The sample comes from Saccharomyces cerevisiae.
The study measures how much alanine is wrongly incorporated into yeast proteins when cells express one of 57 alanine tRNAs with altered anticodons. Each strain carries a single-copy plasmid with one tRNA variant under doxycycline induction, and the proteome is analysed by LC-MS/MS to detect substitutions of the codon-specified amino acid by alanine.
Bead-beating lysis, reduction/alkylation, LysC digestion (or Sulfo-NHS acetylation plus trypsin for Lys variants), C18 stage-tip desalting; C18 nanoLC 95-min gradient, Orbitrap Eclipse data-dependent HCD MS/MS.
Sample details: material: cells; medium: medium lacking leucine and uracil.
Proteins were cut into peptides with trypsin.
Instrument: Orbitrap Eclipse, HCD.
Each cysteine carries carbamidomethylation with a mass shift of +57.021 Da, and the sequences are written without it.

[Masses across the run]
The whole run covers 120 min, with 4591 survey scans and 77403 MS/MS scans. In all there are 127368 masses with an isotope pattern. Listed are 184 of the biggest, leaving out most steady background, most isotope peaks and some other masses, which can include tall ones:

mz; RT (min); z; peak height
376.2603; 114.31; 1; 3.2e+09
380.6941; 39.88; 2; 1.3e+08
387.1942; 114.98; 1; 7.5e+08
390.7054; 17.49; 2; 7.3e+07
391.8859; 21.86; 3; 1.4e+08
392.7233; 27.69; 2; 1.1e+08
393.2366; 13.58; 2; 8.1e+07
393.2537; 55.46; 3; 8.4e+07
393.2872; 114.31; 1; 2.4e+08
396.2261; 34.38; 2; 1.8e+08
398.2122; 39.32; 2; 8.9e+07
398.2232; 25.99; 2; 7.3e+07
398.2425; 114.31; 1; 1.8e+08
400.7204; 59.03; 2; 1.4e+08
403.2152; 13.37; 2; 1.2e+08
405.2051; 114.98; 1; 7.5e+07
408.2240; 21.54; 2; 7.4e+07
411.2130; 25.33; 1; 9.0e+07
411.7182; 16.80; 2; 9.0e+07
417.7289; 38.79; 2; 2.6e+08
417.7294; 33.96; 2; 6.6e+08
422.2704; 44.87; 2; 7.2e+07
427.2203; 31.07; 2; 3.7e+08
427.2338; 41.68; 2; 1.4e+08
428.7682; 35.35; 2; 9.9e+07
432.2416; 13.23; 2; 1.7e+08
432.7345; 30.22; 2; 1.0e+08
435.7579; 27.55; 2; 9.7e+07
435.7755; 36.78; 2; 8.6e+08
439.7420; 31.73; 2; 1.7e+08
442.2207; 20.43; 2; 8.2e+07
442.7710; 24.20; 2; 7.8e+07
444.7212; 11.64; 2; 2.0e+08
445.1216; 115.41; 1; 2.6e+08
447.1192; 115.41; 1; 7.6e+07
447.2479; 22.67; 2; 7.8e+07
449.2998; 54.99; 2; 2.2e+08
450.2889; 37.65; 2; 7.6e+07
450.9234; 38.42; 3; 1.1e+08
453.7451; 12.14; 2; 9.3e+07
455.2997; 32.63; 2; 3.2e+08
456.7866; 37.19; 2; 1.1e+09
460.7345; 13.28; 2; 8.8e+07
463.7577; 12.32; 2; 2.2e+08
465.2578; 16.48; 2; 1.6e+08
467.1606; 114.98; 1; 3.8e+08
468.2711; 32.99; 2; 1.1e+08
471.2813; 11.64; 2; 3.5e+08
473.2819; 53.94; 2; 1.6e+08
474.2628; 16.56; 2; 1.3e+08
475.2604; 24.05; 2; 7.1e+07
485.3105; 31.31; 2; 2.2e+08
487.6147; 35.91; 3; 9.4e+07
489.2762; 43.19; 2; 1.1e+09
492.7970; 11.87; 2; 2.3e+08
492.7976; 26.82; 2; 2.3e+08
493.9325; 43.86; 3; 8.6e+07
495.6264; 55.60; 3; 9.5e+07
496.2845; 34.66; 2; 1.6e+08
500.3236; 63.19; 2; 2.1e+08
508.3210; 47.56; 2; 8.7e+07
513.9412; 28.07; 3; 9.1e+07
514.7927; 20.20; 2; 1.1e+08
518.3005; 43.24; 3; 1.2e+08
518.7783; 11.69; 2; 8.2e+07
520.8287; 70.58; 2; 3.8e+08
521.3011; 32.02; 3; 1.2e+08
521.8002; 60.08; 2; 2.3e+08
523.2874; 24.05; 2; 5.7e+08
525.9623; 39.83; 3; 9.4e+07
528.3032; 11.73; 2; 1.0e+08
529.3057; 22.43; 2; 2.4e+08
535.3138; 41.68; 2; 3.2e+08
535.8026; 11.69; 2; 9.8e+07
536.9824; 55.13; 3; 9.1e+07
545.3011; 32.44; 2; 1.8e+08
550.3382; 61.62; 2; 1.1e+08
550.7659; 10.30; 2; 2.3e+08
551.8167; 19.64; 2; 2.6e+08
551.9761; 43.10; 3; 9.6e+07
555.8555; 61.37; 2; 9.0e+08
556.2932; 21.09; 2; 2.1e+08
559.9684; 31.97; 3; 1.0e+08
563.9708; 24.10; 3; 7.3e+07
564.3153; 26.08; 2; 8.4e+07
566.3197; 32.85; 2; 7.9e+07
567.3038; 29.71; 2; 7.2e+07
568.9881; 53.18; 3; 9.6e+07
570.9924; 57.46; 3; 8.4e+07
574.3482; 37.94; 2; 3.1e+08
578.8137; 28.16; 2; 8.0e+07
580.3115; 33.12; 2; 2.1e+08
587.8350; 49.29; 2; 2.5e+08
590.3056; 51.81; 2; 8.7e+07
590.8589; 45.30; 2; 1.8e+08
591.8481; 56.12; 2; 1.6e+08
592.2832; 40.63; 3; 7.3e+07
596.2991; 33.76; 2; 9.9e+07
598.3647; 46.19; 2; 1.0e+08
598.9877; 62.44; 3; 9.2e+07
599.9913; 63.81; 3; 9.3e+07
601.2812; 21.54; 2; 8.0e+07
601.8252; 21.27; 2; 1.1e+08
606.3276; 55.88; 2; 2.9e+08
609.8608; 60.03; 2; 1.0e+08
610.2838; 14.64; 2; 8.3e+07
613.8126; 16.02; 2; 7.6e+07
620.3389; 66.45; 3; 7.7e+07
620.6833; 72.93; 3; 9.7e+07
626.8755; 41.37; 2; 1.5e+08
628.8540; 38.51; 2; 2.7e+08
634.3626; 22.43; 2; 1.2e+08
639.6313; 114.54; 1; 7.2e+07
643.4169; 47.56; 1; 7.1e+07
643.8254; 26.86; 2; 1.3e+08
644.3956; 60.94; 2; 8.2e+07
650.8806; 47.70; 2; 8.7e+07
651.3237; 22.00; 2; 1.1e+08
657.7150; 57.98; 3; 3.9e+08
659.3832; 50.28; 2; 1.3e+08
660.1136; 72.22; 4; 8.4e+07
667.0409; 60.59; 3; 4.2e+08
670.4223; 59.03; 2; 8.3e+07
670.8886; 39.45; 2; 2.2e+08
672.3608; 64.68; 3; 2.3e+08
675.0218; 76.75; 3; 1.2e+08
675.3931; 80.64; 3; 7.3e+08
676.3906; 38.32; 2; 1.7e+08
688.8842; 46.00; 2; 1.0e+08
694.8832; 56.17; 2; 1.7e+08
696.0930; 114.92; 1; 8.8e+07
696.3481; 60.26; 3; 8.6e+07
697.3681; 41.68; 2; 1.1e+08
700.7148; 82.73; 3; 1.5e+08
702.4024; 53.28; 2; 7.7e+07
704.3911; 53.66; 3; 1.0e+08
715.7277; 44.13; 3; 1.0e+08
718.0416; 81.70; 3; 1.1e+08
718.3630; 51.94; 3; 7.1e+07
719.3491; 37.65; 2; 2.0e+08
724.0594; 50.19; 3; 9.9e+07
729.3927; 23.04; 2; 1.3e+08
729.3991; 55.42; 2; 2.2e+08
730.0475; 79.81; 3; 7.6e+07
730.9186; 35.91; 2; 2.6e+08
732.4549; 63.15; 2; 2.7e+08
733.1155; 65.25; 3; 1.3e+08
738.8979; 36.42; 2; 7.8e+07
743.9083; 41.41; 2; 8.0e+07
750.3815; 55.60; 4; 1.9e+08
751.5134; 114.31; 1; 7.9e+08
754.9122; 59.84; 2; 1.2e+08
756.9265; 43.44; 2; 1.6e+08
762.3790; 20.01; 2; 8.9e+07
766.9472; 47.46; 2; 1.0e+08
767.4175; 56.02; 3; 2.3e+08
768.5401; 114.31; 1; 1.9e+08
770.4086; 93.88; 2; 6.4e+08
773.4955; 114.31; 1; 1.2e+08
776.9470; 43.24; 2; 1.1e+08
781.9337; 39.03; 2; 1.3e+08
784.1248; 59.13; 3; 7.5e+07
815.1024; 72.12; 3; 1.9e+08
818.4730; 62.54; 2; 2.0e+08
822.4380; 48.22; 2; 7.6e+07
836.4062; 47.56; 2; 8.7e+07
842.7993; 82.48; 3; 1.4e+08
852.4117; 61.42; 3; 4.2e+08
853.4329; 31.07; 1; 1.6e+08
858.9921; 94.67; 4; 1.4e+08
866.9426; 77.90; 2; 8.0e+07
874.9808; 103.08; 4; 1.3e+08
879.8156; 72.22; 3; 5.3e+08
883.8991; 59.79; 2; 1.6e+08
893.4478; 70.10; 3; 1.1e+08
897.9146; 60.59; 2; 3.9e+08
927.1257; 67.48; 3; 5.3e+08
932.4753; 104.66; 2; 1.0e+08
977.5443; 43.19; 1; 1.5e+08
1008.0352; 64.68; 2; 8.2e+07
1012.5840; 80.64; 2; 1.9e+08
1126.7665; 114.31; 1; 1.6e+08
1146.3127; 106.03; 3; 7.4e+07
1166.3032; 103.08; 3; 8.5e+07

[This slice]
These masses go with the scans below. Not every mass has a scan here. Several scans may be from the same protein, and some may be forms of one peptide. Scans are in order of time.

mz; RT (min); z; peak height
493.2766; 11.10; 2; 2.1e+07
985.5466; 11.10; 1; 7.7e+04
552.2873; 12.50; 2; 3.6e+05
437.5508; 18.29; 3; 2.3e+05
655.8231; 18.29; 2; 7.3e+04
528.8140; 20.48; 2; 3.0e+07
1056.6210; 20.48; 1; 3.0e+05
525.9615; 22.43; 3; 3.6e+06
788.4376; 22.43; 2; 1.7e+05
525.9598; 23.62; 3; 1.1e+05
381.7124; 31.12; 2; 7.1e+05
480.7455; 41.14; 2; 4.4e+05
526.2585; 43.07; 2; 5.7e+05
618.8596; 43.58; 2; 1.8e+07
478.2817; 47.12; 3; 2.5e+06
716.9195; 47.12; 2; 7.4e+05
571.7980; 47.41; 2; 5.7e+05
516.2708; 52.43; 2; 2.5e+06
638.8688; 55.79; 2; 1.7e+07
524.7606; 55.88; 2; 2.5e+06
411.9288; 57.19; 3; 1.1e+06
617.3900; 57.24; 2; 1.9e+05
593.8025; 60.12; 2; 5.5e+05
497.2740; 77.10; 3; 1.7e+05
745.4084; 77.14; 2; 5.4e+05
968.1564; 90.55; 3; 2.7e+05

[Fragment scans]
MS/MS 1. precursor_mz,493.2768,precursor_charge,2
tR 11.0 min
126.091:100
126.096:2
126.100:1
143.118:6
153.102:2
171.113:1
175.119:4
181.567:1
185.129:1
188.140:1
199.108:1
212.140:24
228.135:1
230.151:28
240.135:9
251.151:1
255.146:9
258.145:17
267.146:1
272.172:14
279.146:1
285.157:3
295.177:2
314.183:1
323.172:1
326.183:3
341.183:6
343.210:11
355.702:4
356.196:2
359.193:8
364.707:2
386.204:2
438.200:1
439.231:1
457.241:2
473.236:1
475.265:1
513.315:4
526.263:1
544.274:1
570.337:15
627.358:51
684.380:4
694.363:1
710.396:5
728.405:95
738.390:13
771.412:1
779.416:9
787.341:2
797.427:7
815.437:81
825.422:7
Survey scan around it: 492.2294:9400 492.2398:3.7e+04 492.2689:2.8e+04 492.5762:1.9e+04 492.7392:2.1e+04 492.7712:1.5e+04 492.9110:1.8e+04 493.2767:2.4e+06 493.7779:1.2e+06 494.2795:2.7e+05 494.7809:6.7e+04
Peak labels: 175.119 y1 +R | 272.172 y2 +P | 343.210 y3 +A | 513.315 y4 +K(+42.01) | 570.337 y5 +G | 627.358 y6 +G | 314.183 y6++ | 728.405 y7 +T | 364.707 y7++ | 815.437 y8 +S | 258.145 b2 +K(+42.01)S | 359.193 b3 +T | 473.236 b5 +GG | 255.146 y2-NH3 | 326.183 y3-NH3 | 710.396 y7-H2O | 355.702 y7-H2O++ | 356.196 y7-NH3++ | 797.427 y8-H2O | 240.135 b2-H2O | 341.183 b3-H2O | 143.118 a1 | 230.151 a2 | 228.135 GK(+42.01) internal | 285.157 GGK(+42.01) internal | 386.204 TGGK(+42.01) internal | 126.091 imm K(ac)-NH3
Best hit: K(+42.01)STGGK(+42.01)APR
Conf.: strong

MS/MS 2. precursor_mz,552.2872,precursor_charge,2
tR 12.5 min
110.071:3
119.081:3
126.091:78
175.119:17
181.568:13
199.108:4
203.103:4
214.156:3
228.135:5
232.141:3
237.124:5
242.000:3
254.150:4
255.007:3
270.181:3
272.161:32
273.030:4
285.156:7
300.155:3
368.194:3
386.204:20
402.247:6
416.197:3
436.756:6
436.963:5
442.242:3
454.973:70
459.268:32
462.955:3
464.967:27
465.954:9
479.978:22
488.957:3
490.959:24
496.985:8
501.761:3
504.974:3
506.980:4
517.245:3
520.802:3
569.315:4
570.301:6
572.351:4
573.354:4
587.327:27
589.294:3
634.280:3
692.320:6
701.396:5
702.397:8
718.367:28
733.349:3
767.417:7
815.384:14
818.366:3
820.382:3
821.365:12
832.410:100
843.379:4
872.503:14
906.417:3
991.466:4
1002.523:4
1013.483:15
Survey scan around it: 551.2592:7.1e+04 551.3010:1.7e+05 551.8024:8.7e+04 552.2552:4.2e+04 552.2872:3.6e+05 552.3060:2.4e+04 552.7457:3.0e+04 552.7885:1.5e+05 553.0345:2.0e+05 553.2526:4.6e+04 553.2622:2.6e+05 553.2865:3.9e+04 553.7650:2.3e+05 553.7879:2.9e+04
Peak labels: 175.119 y1 +R | 402.247 y3 +GK(+42.01) | 459.268 y4 +G | 587.327 y5 +Q | 718.367 y6 +M | 832.410 y7 +N | 1002.523 y8 +K(+42.01) | 501.761 y8++ | 272.161 b2 +TK(+42.01) | 386.204 b3 +N | 517.245 b4 +M | 442.242 y4-NH3 | 570.301 y5-NH3 | 815.384 y7-NH3 | 254.150 b2-H2O | 368.194 b3-H2O | 228.135 GK(+42.01) internal | 285.156 K(+42.01)N internal | 416.197 K(+42.01)NM internal | 126.091 imm K(ac)-NH3
Best hit: TK(+42.01)NMQGGK(+42.01)R
Conf.: strong

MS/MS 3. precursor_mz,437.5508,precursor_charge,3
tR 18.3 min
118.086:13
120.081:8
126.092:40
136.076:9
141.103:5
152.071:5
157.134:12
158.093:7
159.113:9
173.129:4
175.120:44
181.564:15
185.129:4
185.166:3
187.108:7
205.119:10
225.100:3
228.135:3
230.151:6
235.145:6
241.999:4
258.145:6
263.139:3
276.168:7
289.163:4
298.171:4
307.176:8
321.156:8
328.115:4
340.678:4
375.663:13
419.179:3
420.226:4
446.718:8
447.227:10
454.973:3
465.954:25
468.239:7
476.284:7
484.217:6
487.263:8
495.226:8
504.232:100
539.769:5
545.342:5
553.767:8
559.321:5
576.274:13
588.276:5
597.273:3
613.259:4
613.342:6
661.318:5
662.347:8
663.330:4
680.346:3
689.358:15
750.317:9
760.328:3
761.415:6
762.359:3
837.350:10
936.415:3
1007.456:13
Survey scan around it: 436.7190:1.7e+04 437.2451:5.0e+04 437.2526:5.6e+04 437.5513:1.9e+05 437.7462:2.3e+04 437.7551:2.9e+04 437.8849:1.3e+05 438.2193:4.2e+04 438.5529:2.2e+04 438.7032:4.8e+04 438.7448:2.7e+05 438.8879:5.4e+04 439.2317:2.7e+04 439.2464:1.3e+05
Peak labels: 118.086 y1 +V | 205.119 y2 +S | 258.145 b2 +K(+42.01)S | 680.346 b5 +HER | 340.678 b5++ | 446.718 b7++ +PD | 1007.456 b8 +D | 504.232 b8++ | 553.767 b9++ +V | 187.108 y2-H2O | 495.226 b8-H2O++ | 588.276 b10-H2O++ | 230.151 a2 | 328.115 PDD internal | 484.217 RPDD internal | 126.092 imm K(ac)-NH3
Best hit: K(+42.01)SHERPDDVSV
Conf.: strong

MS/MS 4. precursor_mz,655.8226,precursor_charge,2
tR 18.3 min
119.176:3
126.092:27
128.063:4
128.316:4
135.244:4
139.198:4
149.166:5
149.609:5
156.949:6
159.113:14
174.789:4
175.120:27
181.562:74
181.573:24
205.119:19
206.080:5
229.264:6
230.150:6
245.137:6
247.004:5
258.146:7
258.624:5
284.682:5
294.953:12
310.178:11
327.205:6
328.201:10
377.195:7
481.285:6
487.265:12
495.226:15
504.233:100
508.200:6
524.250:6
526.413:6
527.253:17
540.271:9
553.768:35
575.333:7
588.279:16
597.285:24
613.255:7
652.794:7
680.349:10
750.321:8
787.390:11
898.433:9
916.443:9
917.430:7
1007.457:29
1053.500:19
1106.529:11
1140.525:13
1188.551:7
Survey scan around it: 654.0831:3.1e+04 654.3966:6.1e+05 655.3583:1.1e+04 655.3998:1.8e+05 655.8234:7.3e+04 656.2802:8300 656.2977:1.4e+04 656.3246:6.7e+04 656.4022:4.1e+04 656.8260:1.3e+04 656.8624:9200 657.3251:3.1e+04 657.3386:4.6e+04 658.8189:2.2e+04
The same neutral mass as scan 3, at another charge and at about the same time. Recurring here: scan 3's b2, b5, b8, b8++, b9++ and y2.
Peak labels: 205.119 y2 +SV | 787.390 y7 | 916.443 y8 +E | 1053.500 y9 +H | 527.253 y9++ | 1140.525 y10 +S | 258.146 b2 +K(+42.01)S | 524.250 b4 +HE | 680.349 b5 +R | 1007.457 b8 +PDD | 504.233 b8++ | 1106.529 b9 +V | 553.768 b9++ | 597.285 b10++ +S | 898.433 y8-H2O | 377.195 b3-H2O | 495.226 b8-H2O++ | 588.279 b10-H2O++ | 230.150 a2 | 126.092 imm K(ac)-NH3
Best hit: K(+42.01)SHERPDDVSV
Conf.: strong
Next best: (+42.01)-KSHERPDDVSV, very weak
Localization is not certain.

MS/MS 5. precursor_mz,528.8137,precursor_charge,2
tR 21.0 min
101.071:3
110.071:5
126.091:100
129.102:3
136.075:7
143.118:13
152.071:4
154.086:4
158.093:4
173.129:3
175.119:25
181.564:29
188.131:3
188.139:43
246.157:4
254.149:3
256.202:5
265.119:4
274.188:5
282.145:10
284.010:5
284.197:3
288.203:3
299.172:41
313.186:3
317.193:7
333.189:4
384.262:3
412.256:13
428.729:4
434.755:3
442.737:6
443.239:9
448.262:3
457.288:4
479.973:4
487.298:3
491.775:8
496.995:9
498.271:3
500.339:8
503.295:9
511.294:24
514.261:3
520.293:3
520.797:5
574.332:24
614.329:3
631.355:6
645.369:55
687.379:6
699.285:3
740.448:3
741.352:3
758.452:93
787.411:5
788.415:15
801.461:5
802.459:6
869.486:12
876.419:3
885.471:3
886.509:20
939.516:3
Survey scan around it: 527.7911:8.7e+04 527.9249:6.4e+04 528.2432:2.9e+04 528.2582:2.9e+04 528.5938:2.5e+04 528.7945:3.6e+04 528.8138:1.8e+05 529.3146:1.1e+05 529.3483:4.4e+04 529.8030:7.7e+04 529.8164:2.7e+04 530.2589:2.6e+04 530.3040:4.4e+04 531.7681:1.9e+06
Peak labels: 175.119 y1 +R | 246.157 y2 +A | 317.193 y3 +A | 487.298 y4 +K(+42.01) | 574.332 y5 +S | 645.369 y6 +A | 758.452 y7 +L | 886.509 y8 +Q | 299.172 b2 +K(+42.01)Q | 412.256 b3 +L | 158.093 y1-NH3 | 740.448 y7-H2O | 869.486 y8-NH3 | 434.755 y8-H2O++ | 282.145 b2-NH3 | 143.118 a1 | 384.262 a3 | 313.186 QLA internal | 101.071 imm Q | 126.091 imm K(ac)-NH3
Best hit: K(+42.01)QLASK(+42.01)AAR
Conf.: strong

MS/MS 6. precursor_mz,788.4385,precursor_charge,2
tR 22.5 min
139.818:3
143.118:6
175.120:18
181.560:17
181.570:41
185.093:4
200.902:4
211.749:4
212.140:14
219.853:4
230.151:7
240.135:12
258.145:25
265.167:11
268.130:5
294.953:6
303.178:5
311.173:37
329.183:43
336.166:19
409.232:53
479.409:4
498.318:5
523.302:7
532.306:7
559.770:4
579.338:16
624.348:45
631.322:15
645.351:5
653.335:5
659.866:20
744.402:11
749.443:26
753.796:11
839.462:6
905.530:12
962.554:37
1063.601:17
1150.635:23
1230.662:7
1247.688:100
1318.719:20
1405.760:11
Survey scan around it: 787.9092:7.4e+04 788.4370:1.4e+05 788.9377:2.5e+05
Peak labels: 175.120 y1 +R | 409.232 y3 +PH | 579.338 y4 +K(+42.01) | 749.443 y5 +K(+42.01) | 905.530 y7 +GV | 962.554 y8 +G | 1063.601 y9 +T | 532.306 y9++ | 1150.635 y10 +S | 1247.688 y11 +P | 624.348 y11++ | 1318.719 y12 +A | 659.866 y12++ | 1405.760 y13 +S | 258.145 b2 +K(+42.01)S | 329.183 b3 +A | 523.302 y9-H2O++ | 1230.662 y11-NH3 | 240.135 b2-H2O | 311.173 b3-H2O | 143.118 a1 | 230.151 a2 | 185.093 PS internal
Best hit: K(+42.01)SAPSTGGVK(+42.01)K(+42.01)PHR
Conf.: strong

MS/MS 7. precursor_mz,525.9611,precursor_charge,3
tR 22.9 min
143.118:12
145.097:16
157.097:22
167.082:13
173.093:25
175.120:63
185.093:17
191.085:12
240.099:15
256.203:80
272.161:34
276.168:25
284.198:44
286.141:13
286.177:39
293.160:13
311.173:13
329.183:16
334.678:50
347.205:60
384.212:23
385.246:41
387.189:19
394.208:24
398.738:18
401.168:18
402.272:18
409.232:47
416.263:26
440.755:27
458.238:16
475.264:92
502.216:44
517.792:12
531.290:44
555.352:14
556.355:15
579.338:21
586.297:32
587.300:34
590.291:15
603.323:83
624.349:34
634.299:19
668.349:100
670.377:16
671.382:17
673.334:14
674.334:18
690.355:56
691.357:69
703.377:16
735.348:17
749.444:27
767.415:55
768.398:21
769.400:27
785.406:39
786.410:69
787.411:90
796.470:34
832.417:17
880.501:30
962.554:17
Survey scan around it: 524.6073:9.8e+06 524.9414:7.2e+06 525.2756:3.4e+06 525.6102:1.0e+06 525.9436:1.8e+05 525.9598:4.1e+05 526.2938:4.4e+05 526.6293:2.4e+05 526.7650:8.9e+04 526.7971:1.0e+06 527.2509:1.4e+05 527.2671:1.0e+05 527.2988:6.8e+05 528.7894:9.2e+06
Peak labels: 175.120 y1 +R | 409.232 y3 +PH | 579.338 y4 +K(+42.01) | 749.444 y5 +K(+42.01) | 962.554 y8 +GGV | 624.349 y11++ +PST | 703.377 y13++ +SA | 329.183 b3 +K(+42.01)SA | 311.173 b3-H2O | 143.118 a1
Best hit: K(+42.01)SAPSTGGVK(+42.01)K(+42.01)PHR
Conf.: weak

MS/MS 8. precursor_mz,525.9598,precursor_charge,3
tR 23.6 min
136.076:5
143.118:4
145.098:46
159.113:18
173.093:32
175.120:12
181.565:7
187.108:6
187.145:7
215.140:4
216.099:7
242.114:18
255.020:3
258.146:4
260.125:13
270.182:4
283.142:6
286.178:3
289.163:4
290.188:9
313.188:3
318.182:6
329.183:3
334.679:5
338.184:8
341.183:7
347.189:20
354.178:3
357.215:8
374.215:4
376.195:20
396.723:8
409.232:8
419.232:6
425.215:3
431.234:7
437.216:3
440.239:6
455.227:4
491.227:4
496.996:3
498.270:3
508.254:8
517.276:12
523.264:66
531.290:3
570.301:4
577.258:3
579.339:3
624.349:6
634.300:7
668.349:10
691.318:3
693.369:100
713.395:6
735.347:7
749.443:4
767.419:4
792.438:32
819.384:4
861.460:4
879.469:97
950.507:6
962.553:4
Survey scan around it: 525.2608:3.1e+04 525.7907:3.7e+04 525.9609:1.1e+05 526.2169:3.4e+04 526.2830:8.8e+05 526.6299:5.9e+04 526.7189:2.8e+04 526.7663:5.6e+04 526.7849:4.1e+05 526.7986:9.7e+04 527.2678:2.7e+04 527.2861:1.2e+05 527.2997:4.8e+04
Peak labels: 175.120 y1 +R | 409.232 y3 +PH | 579.339 y4 +K(+42.01) | 749.443 y5 +K(+42.01) | 962.553 y8 +GGV | 624.349 y11++ +PST | 258.146 b2 +K(+42.01)S | 329.183 b3 +A | 143.118 a1
Best hit: K(+42.01)SAPSTGGVK(+42.01)K(+42.01)PHR
Conf.: weak

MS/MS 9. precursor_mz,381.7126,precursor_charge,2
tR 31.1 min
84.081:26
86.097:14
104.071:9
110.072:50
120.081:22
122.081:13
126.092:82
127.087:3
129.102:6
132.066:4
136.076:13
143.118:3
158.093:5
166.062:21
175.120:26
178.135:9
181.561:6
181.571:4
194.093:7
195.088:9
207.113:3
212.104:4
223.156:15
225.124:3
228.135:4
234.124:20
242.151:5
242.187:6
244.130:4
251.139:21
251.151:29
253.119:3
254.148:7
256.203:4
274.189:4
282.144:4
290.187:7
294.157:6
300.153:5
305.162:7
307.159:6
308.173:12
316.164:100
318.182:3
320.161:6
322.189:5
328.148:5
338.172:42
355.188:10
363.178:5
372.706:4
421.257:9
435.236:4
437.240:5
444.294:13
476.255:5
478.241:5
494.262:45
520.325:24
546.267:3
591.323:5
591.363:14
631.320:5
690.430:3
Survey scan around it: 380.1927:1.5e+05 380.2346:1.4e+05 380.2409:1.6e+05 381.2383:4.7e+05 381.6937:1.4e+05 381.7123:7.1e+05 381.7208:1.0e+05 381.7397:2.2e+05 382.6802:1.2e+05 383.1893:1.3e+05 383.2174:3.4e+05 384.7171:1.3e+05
Peak labels: none
Best hit: no reliable match

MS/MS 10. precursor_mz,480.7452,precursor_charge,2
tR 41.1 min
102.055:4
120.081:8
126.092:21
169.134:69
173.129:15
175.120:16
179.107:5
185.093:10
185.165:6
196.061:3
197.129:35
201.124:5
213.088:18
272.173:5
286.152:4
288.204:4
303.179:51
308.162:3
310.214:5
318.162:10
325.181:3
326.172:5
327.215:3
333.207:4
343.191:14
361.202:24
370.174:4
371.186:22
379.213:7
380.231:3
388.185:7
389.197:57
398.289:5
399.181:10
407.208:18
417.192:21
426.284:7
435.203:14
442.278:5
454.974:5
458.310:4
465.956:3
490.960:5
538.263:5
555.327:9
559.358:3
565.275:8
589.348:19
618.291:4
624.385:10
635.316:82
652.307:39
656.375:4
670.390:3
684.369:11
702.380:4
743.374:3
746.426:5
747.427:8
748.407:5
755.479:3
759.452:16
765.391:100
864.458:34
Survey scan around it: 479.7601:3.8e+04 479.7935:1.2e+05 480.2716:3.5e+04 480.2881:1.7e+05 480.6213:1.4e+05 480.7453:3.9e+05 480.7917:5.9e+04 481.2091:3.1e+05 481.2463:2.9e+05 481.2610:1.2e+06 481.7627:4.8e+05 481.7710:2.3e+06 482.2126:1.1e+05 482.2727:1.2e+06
Peak labels: 175.120 y1 +R | 538.263 y4 +FSE | 635.316 y5 +P | 318.162 y5++ | 748.407 y6 +I | 213.088 b2 +DP | 326.172 b3 +I | 286.152 y2-H2O | 618.291 y5-NH3 | 308.162 b3-H2O | 185.093 a2 | 102.055 imm E | 120.081 imm F
Best hit: DPIPFSER
Conf.: strong

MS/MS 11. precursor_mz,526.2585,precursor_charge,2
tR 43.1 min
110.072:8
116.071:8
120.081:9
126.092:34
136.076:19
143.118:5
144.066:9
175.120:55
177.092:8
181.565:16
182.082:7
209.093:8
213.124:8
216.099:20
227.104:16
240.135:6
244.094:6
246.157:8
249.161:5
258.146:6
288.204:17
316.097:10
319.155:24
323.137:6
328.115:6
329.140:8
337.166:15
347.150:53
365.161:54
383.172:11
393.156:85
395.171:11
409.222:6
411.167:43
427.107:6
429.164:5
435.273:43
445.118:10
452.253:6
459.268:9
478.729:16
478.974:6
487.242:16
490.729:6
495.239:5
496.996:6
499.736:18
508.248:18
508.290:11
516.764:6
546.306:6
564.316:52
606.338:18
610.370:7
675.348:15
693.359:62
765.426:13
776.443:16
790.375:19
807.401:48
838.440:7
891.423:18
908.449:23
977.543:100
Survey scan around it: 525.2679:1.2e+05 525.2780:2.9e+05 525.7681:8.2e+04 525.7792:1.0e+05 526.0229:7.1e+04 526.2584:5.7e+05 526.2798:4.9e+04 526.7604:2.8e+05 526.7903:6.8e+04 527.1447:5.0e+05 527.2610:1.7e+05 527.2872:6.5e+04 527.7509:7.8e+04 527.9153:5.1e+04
Peak labels: 175.120 y1 +R | 288.204 y2 +I | 435.273 y3 +F | 564.316 y4 +E | 693.359 y5 +E | 807.401 y6 +N | 908.449 y7 +T | 144.066 b1 +(+42.01)-T | 546.306 y4-H2O | 675.348 y5-H2O | 790.375 y6-NH3 | 891.423 y7-NH3 | 227.104 b2-H2O | 116.071 a1 | 120.081 imm F
Best hit: (+42.01)-TTNEEFIR
Conf.: very strong

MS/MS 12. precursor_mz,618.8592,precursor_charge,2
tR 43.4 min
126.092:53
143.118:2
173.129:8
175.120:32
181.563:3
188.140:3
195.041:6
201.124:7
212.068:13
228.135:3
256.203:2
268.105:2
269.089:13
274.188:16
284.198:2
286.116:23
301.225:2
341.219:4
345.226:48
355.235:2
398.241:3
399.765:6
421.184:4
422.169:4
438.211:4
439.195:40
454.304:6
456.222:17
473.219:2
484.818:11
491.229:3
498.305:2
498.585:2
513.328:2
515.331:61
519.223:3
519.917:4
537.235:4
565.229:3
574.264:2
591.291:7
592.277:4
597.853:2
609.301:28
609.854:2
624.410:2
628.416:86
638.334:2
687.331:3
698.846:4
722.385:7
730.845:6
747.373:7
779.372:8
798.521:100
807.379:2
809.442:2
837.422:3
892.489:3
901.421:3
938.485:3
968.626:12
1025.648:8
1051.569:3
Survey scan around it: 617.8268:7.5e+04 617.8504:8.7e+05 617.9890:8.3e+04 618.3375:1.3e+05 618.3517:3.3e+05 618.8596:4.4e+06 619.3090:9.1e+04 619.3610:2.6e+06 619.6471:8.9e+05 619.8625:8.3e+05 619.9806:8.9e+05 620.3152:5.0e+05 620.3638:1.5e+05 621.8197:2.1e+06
Peak labels: none
Best hit: unassigned

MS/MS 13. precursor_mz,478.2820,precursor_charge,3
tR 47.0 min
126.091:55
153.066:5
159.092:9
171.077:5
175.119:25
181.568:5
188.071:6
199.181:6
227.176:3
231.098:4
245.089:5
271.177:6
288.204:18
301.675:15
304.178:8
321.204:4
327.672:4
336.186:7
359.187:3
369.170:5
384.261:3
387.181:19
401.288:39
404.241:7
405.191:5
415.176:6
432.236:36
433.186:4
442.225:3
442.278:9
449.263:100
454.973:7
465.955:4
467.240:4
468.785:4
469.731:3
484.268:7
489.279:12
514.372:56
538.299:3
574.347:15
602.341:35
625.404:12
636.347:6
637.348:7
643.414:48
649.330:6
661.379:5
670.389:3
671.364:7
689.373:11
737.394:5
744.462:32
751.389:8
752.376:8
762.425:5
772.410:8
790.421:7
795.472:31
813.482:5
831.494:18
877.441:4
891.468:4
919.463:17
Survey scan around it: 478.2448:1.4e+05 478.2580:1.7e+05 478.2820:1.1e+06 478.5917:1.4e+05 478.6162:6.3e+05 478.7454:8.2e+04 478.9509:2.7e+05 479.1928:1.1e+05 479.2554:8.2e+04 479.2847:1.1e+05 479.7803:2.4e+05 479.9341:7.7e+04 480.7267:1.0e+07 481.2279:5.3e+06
Peak labels: 175.119 y1 +R | 288.204 y2 +I | 401.288 y3 +L | 514.372 y4 +L | 643.414 y5 +E | 744.462 y6 +T | 831.494 y7 +S | 304.178 b2 +RF | 432.236 b3 +Q | 602.341 b4 +K(+42.01) | 301.675 b4++ | 689.373 b5 +S | 790.421 b6 +T | 919.463 b7 +E | 271.177 y2-NH3 | 384.261 y3-NH3 | 625.404 y5-H2O | 813.482 y7-H2O | 671.364 b5-H2O | 336.186 b5-H2O++ | 772.410 b6-H2O | 404.241 a3 | 574.347 a4 | 661.379 a5 | 762.425 a6 | 891.468 a7 | 199.181 LL-CO internal | 227.176 LL internal | 231.098 TE internal | 126.091 imm K(ac)-NH3
Best hit: RFQK(+42.01)STELLIR
Conf.: very strong

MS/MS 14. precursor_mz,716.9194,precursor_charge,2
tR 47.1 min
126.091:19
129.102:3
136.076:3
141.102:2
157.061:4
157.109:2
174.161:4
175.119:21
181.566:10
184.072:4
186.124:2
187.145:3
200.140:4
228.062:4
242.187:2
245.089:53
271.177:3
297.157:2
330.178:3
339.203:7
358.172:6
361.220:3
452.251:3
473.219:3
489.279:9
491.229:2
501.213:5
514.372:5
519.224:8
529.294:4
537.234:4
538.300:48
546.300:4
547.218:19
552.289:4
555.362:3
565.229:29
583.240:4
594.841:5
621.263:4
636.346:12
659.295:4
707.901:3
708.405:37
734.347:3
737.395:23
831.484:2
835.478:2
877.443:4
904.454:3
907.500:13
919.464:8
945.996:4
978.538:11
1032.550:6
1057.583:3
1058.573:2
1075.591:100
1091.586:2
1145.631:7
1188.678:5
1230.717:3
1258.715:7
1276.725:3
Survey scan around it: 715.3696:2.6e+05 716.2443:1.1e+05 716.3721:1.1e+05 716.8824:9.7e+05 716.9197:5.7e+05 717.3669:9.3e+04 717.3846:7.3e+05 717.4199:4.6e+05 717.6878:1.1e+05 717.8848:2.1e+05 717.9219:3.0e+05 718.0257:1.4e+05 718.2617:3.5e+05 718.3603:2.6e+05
The same neutral mass as scan 13, at another charge and at about the same time. The peaks in common include that scan's b7, y1 and y4.
Peak labels: 175.119 y1 +R | 514.372 y4 +LLI | 1276.725 y10 | 919.464 b7 | 1032.550 b8 +L | 1145.631 b9 +L | 1258.715 b10 +I | 157.109 y1-H2O | 271.177 y2-NH3 | 1230.717 a10 | 708.405 precursor-NH3++ | 126.091 imm K(ac)-NH3
Best hit: RFQK(+42.01)STELLIR
Conf.: very strong

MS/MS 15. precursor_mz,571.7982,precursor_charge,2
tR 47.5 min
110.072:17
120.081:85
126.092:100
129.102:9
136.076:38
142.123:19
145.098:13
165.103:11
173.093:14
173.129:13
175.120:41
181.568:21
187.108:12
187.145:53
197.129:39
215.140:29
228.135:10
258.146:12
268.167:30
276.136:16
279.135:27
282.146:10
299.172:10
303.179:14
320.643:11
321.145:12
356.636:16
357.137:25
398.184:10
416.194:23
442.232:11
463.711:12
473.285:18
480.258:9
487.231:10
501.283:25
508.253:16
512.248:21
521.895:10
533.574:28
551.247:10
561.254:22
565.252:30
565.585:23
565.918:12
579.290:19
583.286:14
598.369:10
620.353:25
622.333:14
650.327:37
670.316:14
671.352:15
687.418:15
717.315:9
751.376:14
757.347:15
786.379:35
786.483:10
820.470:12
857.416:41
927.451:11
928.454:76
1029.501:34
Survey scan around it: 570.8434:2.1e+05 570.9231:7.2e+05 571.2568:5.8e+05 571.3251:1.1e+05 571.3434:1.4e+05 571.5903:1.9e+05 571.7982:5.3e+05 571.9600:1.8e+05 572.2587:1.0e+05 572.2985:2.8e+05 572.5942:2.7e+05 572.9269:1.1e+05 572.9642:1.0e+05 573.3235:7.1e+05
Peak labels: 279.135 y2 +PY | 416.194 y3 +H | 487.231 y4 +A | 671.352 y6 +AL | 786.379 y7 +D | 857.416 y8 +A | 928.454 y9 +A | 1029.501 y10 +T | 215.140 b2 +IT | 398.184 y3-H2O | 197.129 b2-H2O | 268.167 b3-H2O | 187.145 a2 | 110.072 imm H | 136.076 imm Y
Best hit: ITAADALAHPY
Conf.: very strong

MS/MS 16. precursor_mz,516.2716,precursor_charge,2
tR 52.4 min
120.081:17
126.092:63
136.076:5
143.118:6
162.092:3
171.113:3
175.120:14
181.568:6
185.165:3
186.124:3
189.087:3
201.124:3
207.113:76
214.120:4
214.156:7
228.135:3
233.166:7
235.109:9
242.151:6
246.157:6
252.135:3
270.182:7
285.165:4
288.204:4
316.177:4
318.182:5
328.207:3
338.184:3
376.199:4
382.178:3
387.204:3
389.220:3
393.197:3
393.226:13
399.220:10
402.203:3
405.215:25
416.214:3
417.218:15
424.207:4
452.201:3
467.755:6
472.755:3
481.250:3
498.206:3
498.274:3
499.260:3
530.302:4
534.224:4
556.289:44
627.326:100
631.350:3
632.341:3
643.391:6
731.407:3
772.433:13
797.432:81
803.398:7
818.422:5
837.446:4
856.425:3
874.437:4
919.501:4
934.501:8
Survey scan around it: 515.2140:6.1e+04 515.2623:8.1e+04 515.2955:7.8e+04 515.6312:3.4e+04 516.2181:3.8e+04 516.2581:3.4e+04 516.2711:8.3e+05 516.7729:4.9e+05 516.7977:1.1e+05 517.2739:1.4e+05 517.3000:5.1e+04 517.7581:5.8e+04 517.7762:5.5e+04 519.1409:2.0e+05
Peak labels: 175.120 y1 +R | 246.157 y2 +A | 393.226 y3 +F | 556.289 y4 +Y | 627.326 y5 +A | 797.432 y6 +K(+42.01) | 399.220 y6++ | 472.755 y7++ +F | 235.109 b2 +SF | 405.215 b3 +K(+42.01) | 376.199 y3-NH3 | 387.204 b3-H2O | 207.113 a2 | 214.156 K(+42.01)A-CO internal | 242.151 K(+42.01)A internal | 318.182 FK(+42.01) internal | 382.178 AYF internal | 389.220 FK(+42.01)A internal | 120.081 imm F | 126.092 imm K(ac)-NH3 | 136.076 imm Y | 143.118 imm K(ac)
Best hit: SFK(+42.01)AYFAR
Conf.: very strong

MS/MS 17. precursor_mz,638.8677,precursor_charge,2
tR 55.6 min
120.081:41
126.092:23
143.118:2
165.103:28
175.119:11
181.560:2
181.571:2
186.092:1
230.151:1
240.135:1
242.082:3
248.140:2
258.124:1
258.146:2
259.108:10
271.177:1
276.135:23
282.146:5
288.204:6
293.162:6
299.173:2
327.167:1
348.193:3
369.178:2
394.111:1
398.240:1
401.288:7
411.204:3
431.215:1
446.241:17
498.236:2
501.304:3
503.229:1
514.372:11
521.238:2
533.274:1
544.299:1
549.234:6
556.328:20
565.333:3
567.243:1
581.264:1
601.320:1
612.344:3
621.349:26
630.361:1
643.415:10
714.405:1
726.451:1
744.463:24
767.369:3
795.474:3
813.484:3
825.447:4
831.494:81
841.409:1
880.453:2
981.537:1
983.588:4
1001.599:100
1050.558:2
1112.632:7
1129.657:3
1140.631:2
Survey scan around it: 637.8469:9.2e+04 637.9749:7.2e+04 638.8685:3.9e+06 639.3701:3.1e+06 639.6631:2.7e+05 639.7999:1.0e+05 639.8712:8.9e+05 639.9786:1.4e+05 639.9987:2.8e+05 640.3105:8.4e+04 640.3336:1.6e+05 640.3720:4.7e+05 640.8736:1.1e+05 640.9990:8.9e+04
Compared with scan 13, the neutral mass is about 156.10 Da lighter. Shared peaks include that scan's y1, y2, y3, y4, y5, y6 and y7. Shifted by that mass: scan 13's b3 to 276.135 (b2 here), b4 to 446.241 (b3 here), b5 to 533.274 (b4 here).
Peak labels: 175.119 y1 +R | 288.204 y2 +I | 401.288 y3 +L | 514.372 y4 +L | 643.415 y5 +E | 744.463 y6 +T | 831.494 y7 +S | 1001.599 y8 +K(+42.01) | 501.304 y8++ | 1129.657 y9 +Q | 565.333 y9++ | 276.135 b2 +FQ | 446.241 b3 +K(+42.01) | 533.274 b4 +S | 271.177 y2-NH3 | 726.451 y6-H2O | 813.484 y7-H2O | 983.588 y8-H2O | 1112.632 y9-NH3 | 556.328 y9-H2O++ | 258.124 b2-H2O | 259.108 b2-NH3 | 248.140 a2 | 230.151 K(+42.01)S-CO internal | 240.135 K(+42.01)S-H2O internal | 258.146 K(+42.01)S internal | 299.173 QK(+42.01) internal | 431.215 STEL internal | 120.081 imm F | 126.092 imm K(ac)-NH3 | 143.118 imm K(ac)
Best hit: FQK(+42.01)STELLIR
Conf.: very strong

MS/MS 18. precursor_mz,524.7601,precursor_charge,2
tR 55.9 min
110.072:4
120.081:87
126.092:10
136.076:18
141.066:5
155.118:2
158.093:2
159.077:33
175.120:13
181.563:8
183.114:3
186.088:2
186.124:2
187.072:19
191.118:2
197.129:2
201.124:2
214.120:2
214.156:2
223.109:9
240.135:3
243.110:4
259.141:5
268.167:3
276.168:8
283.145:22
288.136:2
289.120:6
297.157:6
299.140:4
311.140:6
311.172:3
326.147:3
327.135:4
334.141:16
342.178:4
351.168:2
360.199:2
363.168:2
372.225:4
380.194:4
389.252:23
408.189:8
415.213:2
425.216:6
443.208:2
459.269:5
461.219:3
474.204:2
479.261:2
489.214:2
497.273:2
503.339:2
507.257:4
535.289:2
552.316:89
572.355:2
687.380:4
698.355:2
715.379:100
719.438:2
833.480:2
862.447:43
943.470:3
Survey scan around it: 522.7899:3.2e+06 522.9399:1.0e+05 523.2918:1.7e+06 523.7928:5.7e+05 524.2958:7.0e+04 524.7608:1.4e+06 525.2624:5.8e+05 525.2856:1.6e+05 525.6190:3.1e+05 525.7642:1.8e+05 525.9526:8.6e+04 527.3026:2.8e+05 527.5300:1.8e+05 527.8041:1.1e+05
Peak labels: 175.120 y1 +R | 276.168 y2 +T | 389.252 y3 +L | 552.316 y4 +Y | 715.379 y5 +Y | 862.447 y6 +F | 187.072 b2 +DA | 334.141 b3 +F | 158.093 y1-NH3 | 259.141 y2-NH3 | 372.225 y3-NH3 | 535.289 y4-NH3 | 698.355 y5-NH3 | 159.077 a2 | 283.145 FY-CO internal | 299.140 YY-CO internal | 311.140 FY internal | 327.135 YY internal | 474.204 FYY internal | 120.081 imm F | 136.076 imm Y
Best hit: DAFYYLTR
Conf.: very strong

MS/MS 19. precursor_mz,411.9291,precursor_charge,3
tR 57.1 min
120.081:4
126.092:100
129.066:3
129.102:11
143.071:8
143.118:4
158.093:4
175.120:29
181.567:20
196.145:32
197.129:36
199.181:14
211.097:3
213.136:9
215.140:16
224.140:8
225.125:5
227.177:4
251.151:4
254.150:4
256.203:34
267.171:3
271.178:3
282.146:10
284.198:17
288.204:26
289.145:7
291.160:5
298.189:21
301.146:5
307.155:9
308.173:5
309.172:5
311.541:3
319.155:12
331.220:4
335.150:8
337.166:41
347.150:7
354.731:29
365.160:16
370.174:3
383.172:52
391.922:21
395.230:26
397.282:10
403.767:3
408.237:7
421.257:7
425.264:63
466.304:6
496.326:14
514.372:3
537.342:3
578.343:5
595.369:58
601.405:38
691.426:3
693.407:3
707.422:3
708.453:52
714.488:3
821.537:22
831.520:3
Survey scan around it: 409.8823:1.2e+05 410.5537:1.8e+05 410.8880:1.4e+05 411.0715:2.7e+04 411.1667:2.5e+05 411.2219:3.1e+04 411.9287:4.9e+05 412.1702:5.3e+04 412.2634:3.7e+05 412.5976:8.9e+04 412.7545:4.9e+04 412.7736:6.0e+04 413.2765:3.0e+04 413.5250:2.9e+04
Peak labels: 175.120 y1 +R | 288.204 y2 +L | 425.264 y3 +H | 213.136 y3++ | 595.369 y4 +K(+42.01) | 298.189 y4++ | 708.453 y5 +L | 354.731 y5++ | 821.537 y6 +L | 496.326 y7++ +K(+42.01) | 331.220 y7+++ | 158.093 y1-NH3 | 271.178 y2-NH3 | 408.237 y3-NH3 | 578.343 y4-NH3 | 691.426 y5-NH3 | 225.125 b2-H2O | 395.230 b3-H2O | 215.140 a2 | 397.282 LK(+42.01)L internal | 421.257 LK(+42.01)H internal | 126.092 imm K(ac)-NH3 | 143.118 imm K(ac)
Best hit: ELK(+42.01)LLK(+42.01)HLR
Conf.: strong

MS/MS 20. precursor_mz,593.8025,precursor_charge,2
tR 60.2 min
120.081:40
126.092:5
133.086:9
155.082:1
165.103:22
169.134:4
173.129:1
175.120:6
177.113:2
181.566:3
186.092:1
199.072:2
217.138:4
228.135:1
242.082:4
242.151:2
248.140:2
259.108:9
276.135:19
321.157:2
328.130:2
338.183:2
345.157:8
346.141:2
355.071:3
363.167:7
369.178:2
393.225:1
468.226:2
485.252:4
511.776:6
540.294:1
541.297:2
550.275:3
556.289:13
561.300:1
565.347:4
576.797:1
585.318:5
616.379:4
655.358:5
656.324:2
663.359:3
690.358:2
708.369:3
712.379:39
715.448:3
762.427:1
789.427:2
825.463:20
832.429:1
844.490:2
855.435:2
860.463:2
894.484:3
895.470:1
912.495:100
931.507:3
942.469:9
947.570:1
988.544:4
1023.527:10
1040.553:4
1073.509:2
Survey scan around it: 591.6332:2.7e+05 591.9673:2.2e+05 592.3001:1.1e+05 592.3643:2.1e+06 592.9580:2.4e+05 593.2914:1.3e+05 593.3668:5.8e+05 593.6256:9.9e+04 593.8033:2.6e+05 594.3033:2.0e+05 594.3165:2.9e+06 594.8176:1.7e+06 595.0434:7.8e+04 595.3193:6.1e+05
Peak labels: 175.120 y1 +R | 561.300 y4 +K(+42.01)ES | 708.369 y5 +F | 855.435 y6 +F | 942.469 y7 +S | 1073.509 y8 +M | 690.358 y5-H2O | 217.138 a2 | 120.081 imm F | 126.092 imm K(ac)-NH3
Best hit: LMSFFK(+42.01)ESR
Conf.: very strong

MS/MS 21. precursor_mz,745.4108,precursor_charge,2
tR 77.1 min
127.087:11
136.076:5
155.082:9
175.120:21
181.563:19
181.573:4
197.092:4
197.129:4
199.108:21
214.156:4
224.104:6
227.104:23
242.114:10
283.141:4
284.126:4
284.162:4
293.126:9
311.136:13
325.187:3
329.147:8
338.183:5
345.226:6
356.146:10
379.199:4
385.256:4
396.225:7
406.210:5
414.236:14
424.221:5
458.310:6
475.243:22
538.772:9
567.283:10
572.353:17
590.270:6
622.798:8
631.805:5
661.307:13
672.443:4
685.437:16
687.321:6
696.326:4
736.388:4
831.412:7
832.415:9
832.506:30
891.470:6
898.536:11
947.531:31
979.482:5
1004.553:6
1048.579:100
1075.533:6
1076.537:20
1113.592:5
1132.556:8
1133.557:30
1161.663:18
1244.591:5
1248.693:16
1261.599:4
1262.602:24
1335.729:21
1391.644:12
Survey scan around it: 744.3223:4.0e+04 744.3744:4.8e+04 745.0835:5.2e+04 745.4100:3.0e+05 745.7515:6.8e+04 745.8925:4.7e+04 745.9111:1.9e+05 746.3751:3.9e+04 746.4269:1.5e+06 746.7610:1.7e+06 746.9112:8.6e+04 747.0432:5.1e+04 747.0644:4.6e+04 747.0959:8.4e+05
Peak labels: 175.120 y1 +R | 345.226 y2 +K(+42.01) | 458.310 y3 +L | 572.353 y4 +N | 685.437 y5 +L | 832.506 y6 +F | 947.531 y7 +D | 1048.579 y8 +T | 1161.663 y9 +I | 1248.693 y10 +S | 1335.729 y11 +S | 155.082 b2 +GP | 242.114 b3 +S | 329.147 b4 +S | 224.104 b3-H2O | 311.136 b4-H2O | 424.221 b5-H2O | 127.087 a2
Best hit: GPSSITDFLNLK(+42.01)R
Conf.: very strong

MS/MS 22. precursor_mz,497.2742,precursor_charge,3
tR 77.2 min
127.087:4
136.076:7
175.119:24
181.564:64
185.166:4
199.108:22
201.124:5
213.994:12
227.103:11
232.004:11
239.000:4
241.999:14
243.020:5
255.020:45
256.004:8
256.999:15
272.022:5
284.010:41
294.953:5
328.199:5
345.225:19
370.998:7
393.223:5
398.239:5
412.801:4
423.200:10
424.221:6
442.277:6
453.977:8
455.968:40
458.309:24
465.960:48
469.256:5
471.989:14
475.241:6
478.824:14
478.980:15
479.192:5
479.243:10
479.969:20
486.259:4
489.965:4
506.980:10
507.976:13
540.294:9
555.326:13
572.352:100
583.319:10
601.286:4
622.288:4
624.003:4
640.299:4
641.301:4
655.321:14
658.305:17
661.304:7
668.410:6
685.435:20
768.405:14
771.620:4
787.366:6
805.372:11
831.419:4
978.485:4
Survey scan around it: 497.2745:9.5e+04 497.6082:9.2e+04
The same neutral mass as scan 21, in a different charge state and at about the same time. Shared peaks include scan 21's y1, y2, y3, y4 and y5.
Peak labels: 175.119 y1 +R | 345.225 y2 +K(+42.01) | 458.309 y3 +L | 572.352 y4 +N | 685.435 y5 +L | 658.305 b7 | 805.372 b8 +F | 328.199 y2-NH3 | 555.326 y4-NH3 | 668.410 y5-NH3 | 424.221 b5-H2O | 640.299 b7-H2O | 787.366 b8-H2O | 127.087 a2 | 398.239 NLK(+42.01) internal | 486.259 PSSIT internal | 601.286 PSSITD internal
Best hit: GPSSITDFLNLK(+42.01)R
Conf.: very strong

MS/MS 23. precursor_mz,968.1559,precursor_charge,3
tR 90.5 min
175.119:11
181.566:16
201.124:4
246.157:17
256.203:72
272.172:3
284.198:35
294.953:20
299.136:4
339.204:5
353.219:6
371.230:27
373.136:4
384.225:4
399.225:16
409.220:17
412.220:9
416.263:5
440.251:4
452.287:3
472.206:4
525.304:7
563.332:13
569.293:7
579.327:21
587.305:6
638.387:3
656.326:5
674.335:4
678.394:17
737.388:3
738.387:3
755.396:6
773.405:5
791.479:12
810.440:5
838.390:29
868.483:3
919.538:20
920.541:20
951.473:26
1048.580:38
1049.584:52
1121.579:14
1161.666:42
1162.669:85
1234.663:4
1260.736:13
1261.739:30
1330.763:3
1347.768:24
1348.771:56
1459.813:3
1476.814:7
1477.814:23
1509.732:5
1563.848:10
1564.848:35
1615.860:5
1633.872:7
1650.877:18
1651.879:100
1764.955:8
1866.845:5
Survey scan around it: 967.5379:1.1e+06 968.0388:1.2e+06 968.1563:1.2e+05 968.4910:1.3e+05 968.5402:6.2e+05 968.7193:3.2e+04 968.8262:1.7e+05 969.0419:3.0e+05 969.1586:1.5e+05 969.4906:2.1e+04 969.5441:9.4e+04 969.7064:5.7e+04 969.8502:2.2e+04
Peak labels: 175.119 y1 +R | 246.157 y2 +A | 416.263 y4 +GL | 563.332 y5 +F | 838.390 y7 +CD | 951.473 y8 +I | 1121.579 y9 +K(+42.01) | 1234.663 y10 +L | 1509.732 y12 +CD | 1866.845 y15 +NEN | 399.225 b3 +DLK(+42.01) | 810.440 b7 | 201.124 a2 | 371.230 a3
Best hit: DLK(+42.01)PSNILINENCDLK(+42.01)ICDFGLAR
Conf.: strong

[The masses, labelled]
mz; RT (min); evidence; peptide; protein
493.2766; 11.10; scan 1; K(+42.01)STGGK(+42.01)APR; HHT1
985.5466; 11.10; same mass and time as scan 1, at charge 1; K(+42.01)STGGK(+42.01)APR; HHT1
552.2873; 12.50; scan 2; TK(+42.01)NMQGGK(+42.01)R; EAP1
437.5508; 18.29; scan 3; K(+42.01)SHERPDDVSV; SUR7
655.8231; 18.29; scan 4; K(+42.01)SHERPDDVSV (site uncertain); SUR7
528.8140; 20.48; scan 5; K(+42.01)QLASK(+42.01)AAR; HHT1
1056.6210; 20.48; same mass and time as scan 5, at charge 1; K(+42.01)QLASK(+42.01)AAR; HHT1
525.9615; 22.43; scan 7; K(+42.01)SAPSTGGVK(+42.01)K(+42.01)PHR (only a guess); HHT1, if the peptide is right
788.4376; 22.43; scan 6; K(+42.01)SAPSTGGVK(+42.01)K(+42.01)PHR; HHT1
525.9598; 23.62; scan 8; K(+42.01)SAPSTGGVK(+42.01)K(+42.01)PHR (only a guess); HHT1, if the peptide is right
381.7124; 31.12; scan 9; unknown; -
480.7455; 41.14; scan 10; DPIPFSER; HOG1
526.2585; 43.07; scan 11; (+42.01)-TTNEEFIR; HOG1
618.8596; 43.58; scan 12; unknown; -
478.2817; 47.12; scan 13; RFQK(+42.01)STELLIR; HHT1
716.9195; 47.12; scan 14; RFQK(+42.01)STELLIR; HHT1
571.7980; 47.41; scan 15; ITAADALAHPY; HOG1
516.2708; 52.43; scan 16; SFK(+42.01)AYFAR; DCW1
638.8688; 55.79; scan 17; FQK(+42.01)STELLIR; HHT1
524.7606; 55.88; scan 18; DAFYYLTR; SUR7
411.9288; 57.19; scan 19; ELK(+42.01)LLK(+42.01)HLR; HOG1
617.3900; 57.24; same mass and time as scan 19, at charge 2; ELK(+42.01)LLK(+42.01)HLR; HOG1
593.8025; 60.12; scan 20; LMSFFK(+42.01)ESR; EAP1
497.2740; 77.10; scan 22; GPSSITDFLNLK(+42.01)R; EAP1
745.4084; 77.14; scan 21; GPSSITDFLNLK(+42.01)R; EAP1
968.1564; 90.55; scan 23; DLK(+42.01)PSNILINENCDLK(+42.01)ICDFGLAR; HOG1

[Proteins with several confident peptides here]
- Scans 1, 5, 6, 13, 14 and 17: 5 peptides of Histone H3 (HHT1, P61830). These scans cover residues 10-41 and 54-64 of its 136 residues. Scans 7 and 8 may belong here too.
- Scans 2, 20, 21 and 22: 3 peptides of Protein EAP1 (EAP1, P36041). These scans cover residues 188-196, 279-291 and 380-388 of its 632 residues.
- Scans 3, 4 and 18: 2 peptides of Protein SUR7 (SUR7, P54003). These scans cover residues 107-114 and 292-302 of its 302 residues.
- Scans 10, 11, 15, 19 and 23: 5 peptides of Mitogen-activated protein kinase HOG1 (HOG1, P32485). These scans cover residues 2-9, 70-78, 144-167, 260-267 and 291-301 of its 435 residues.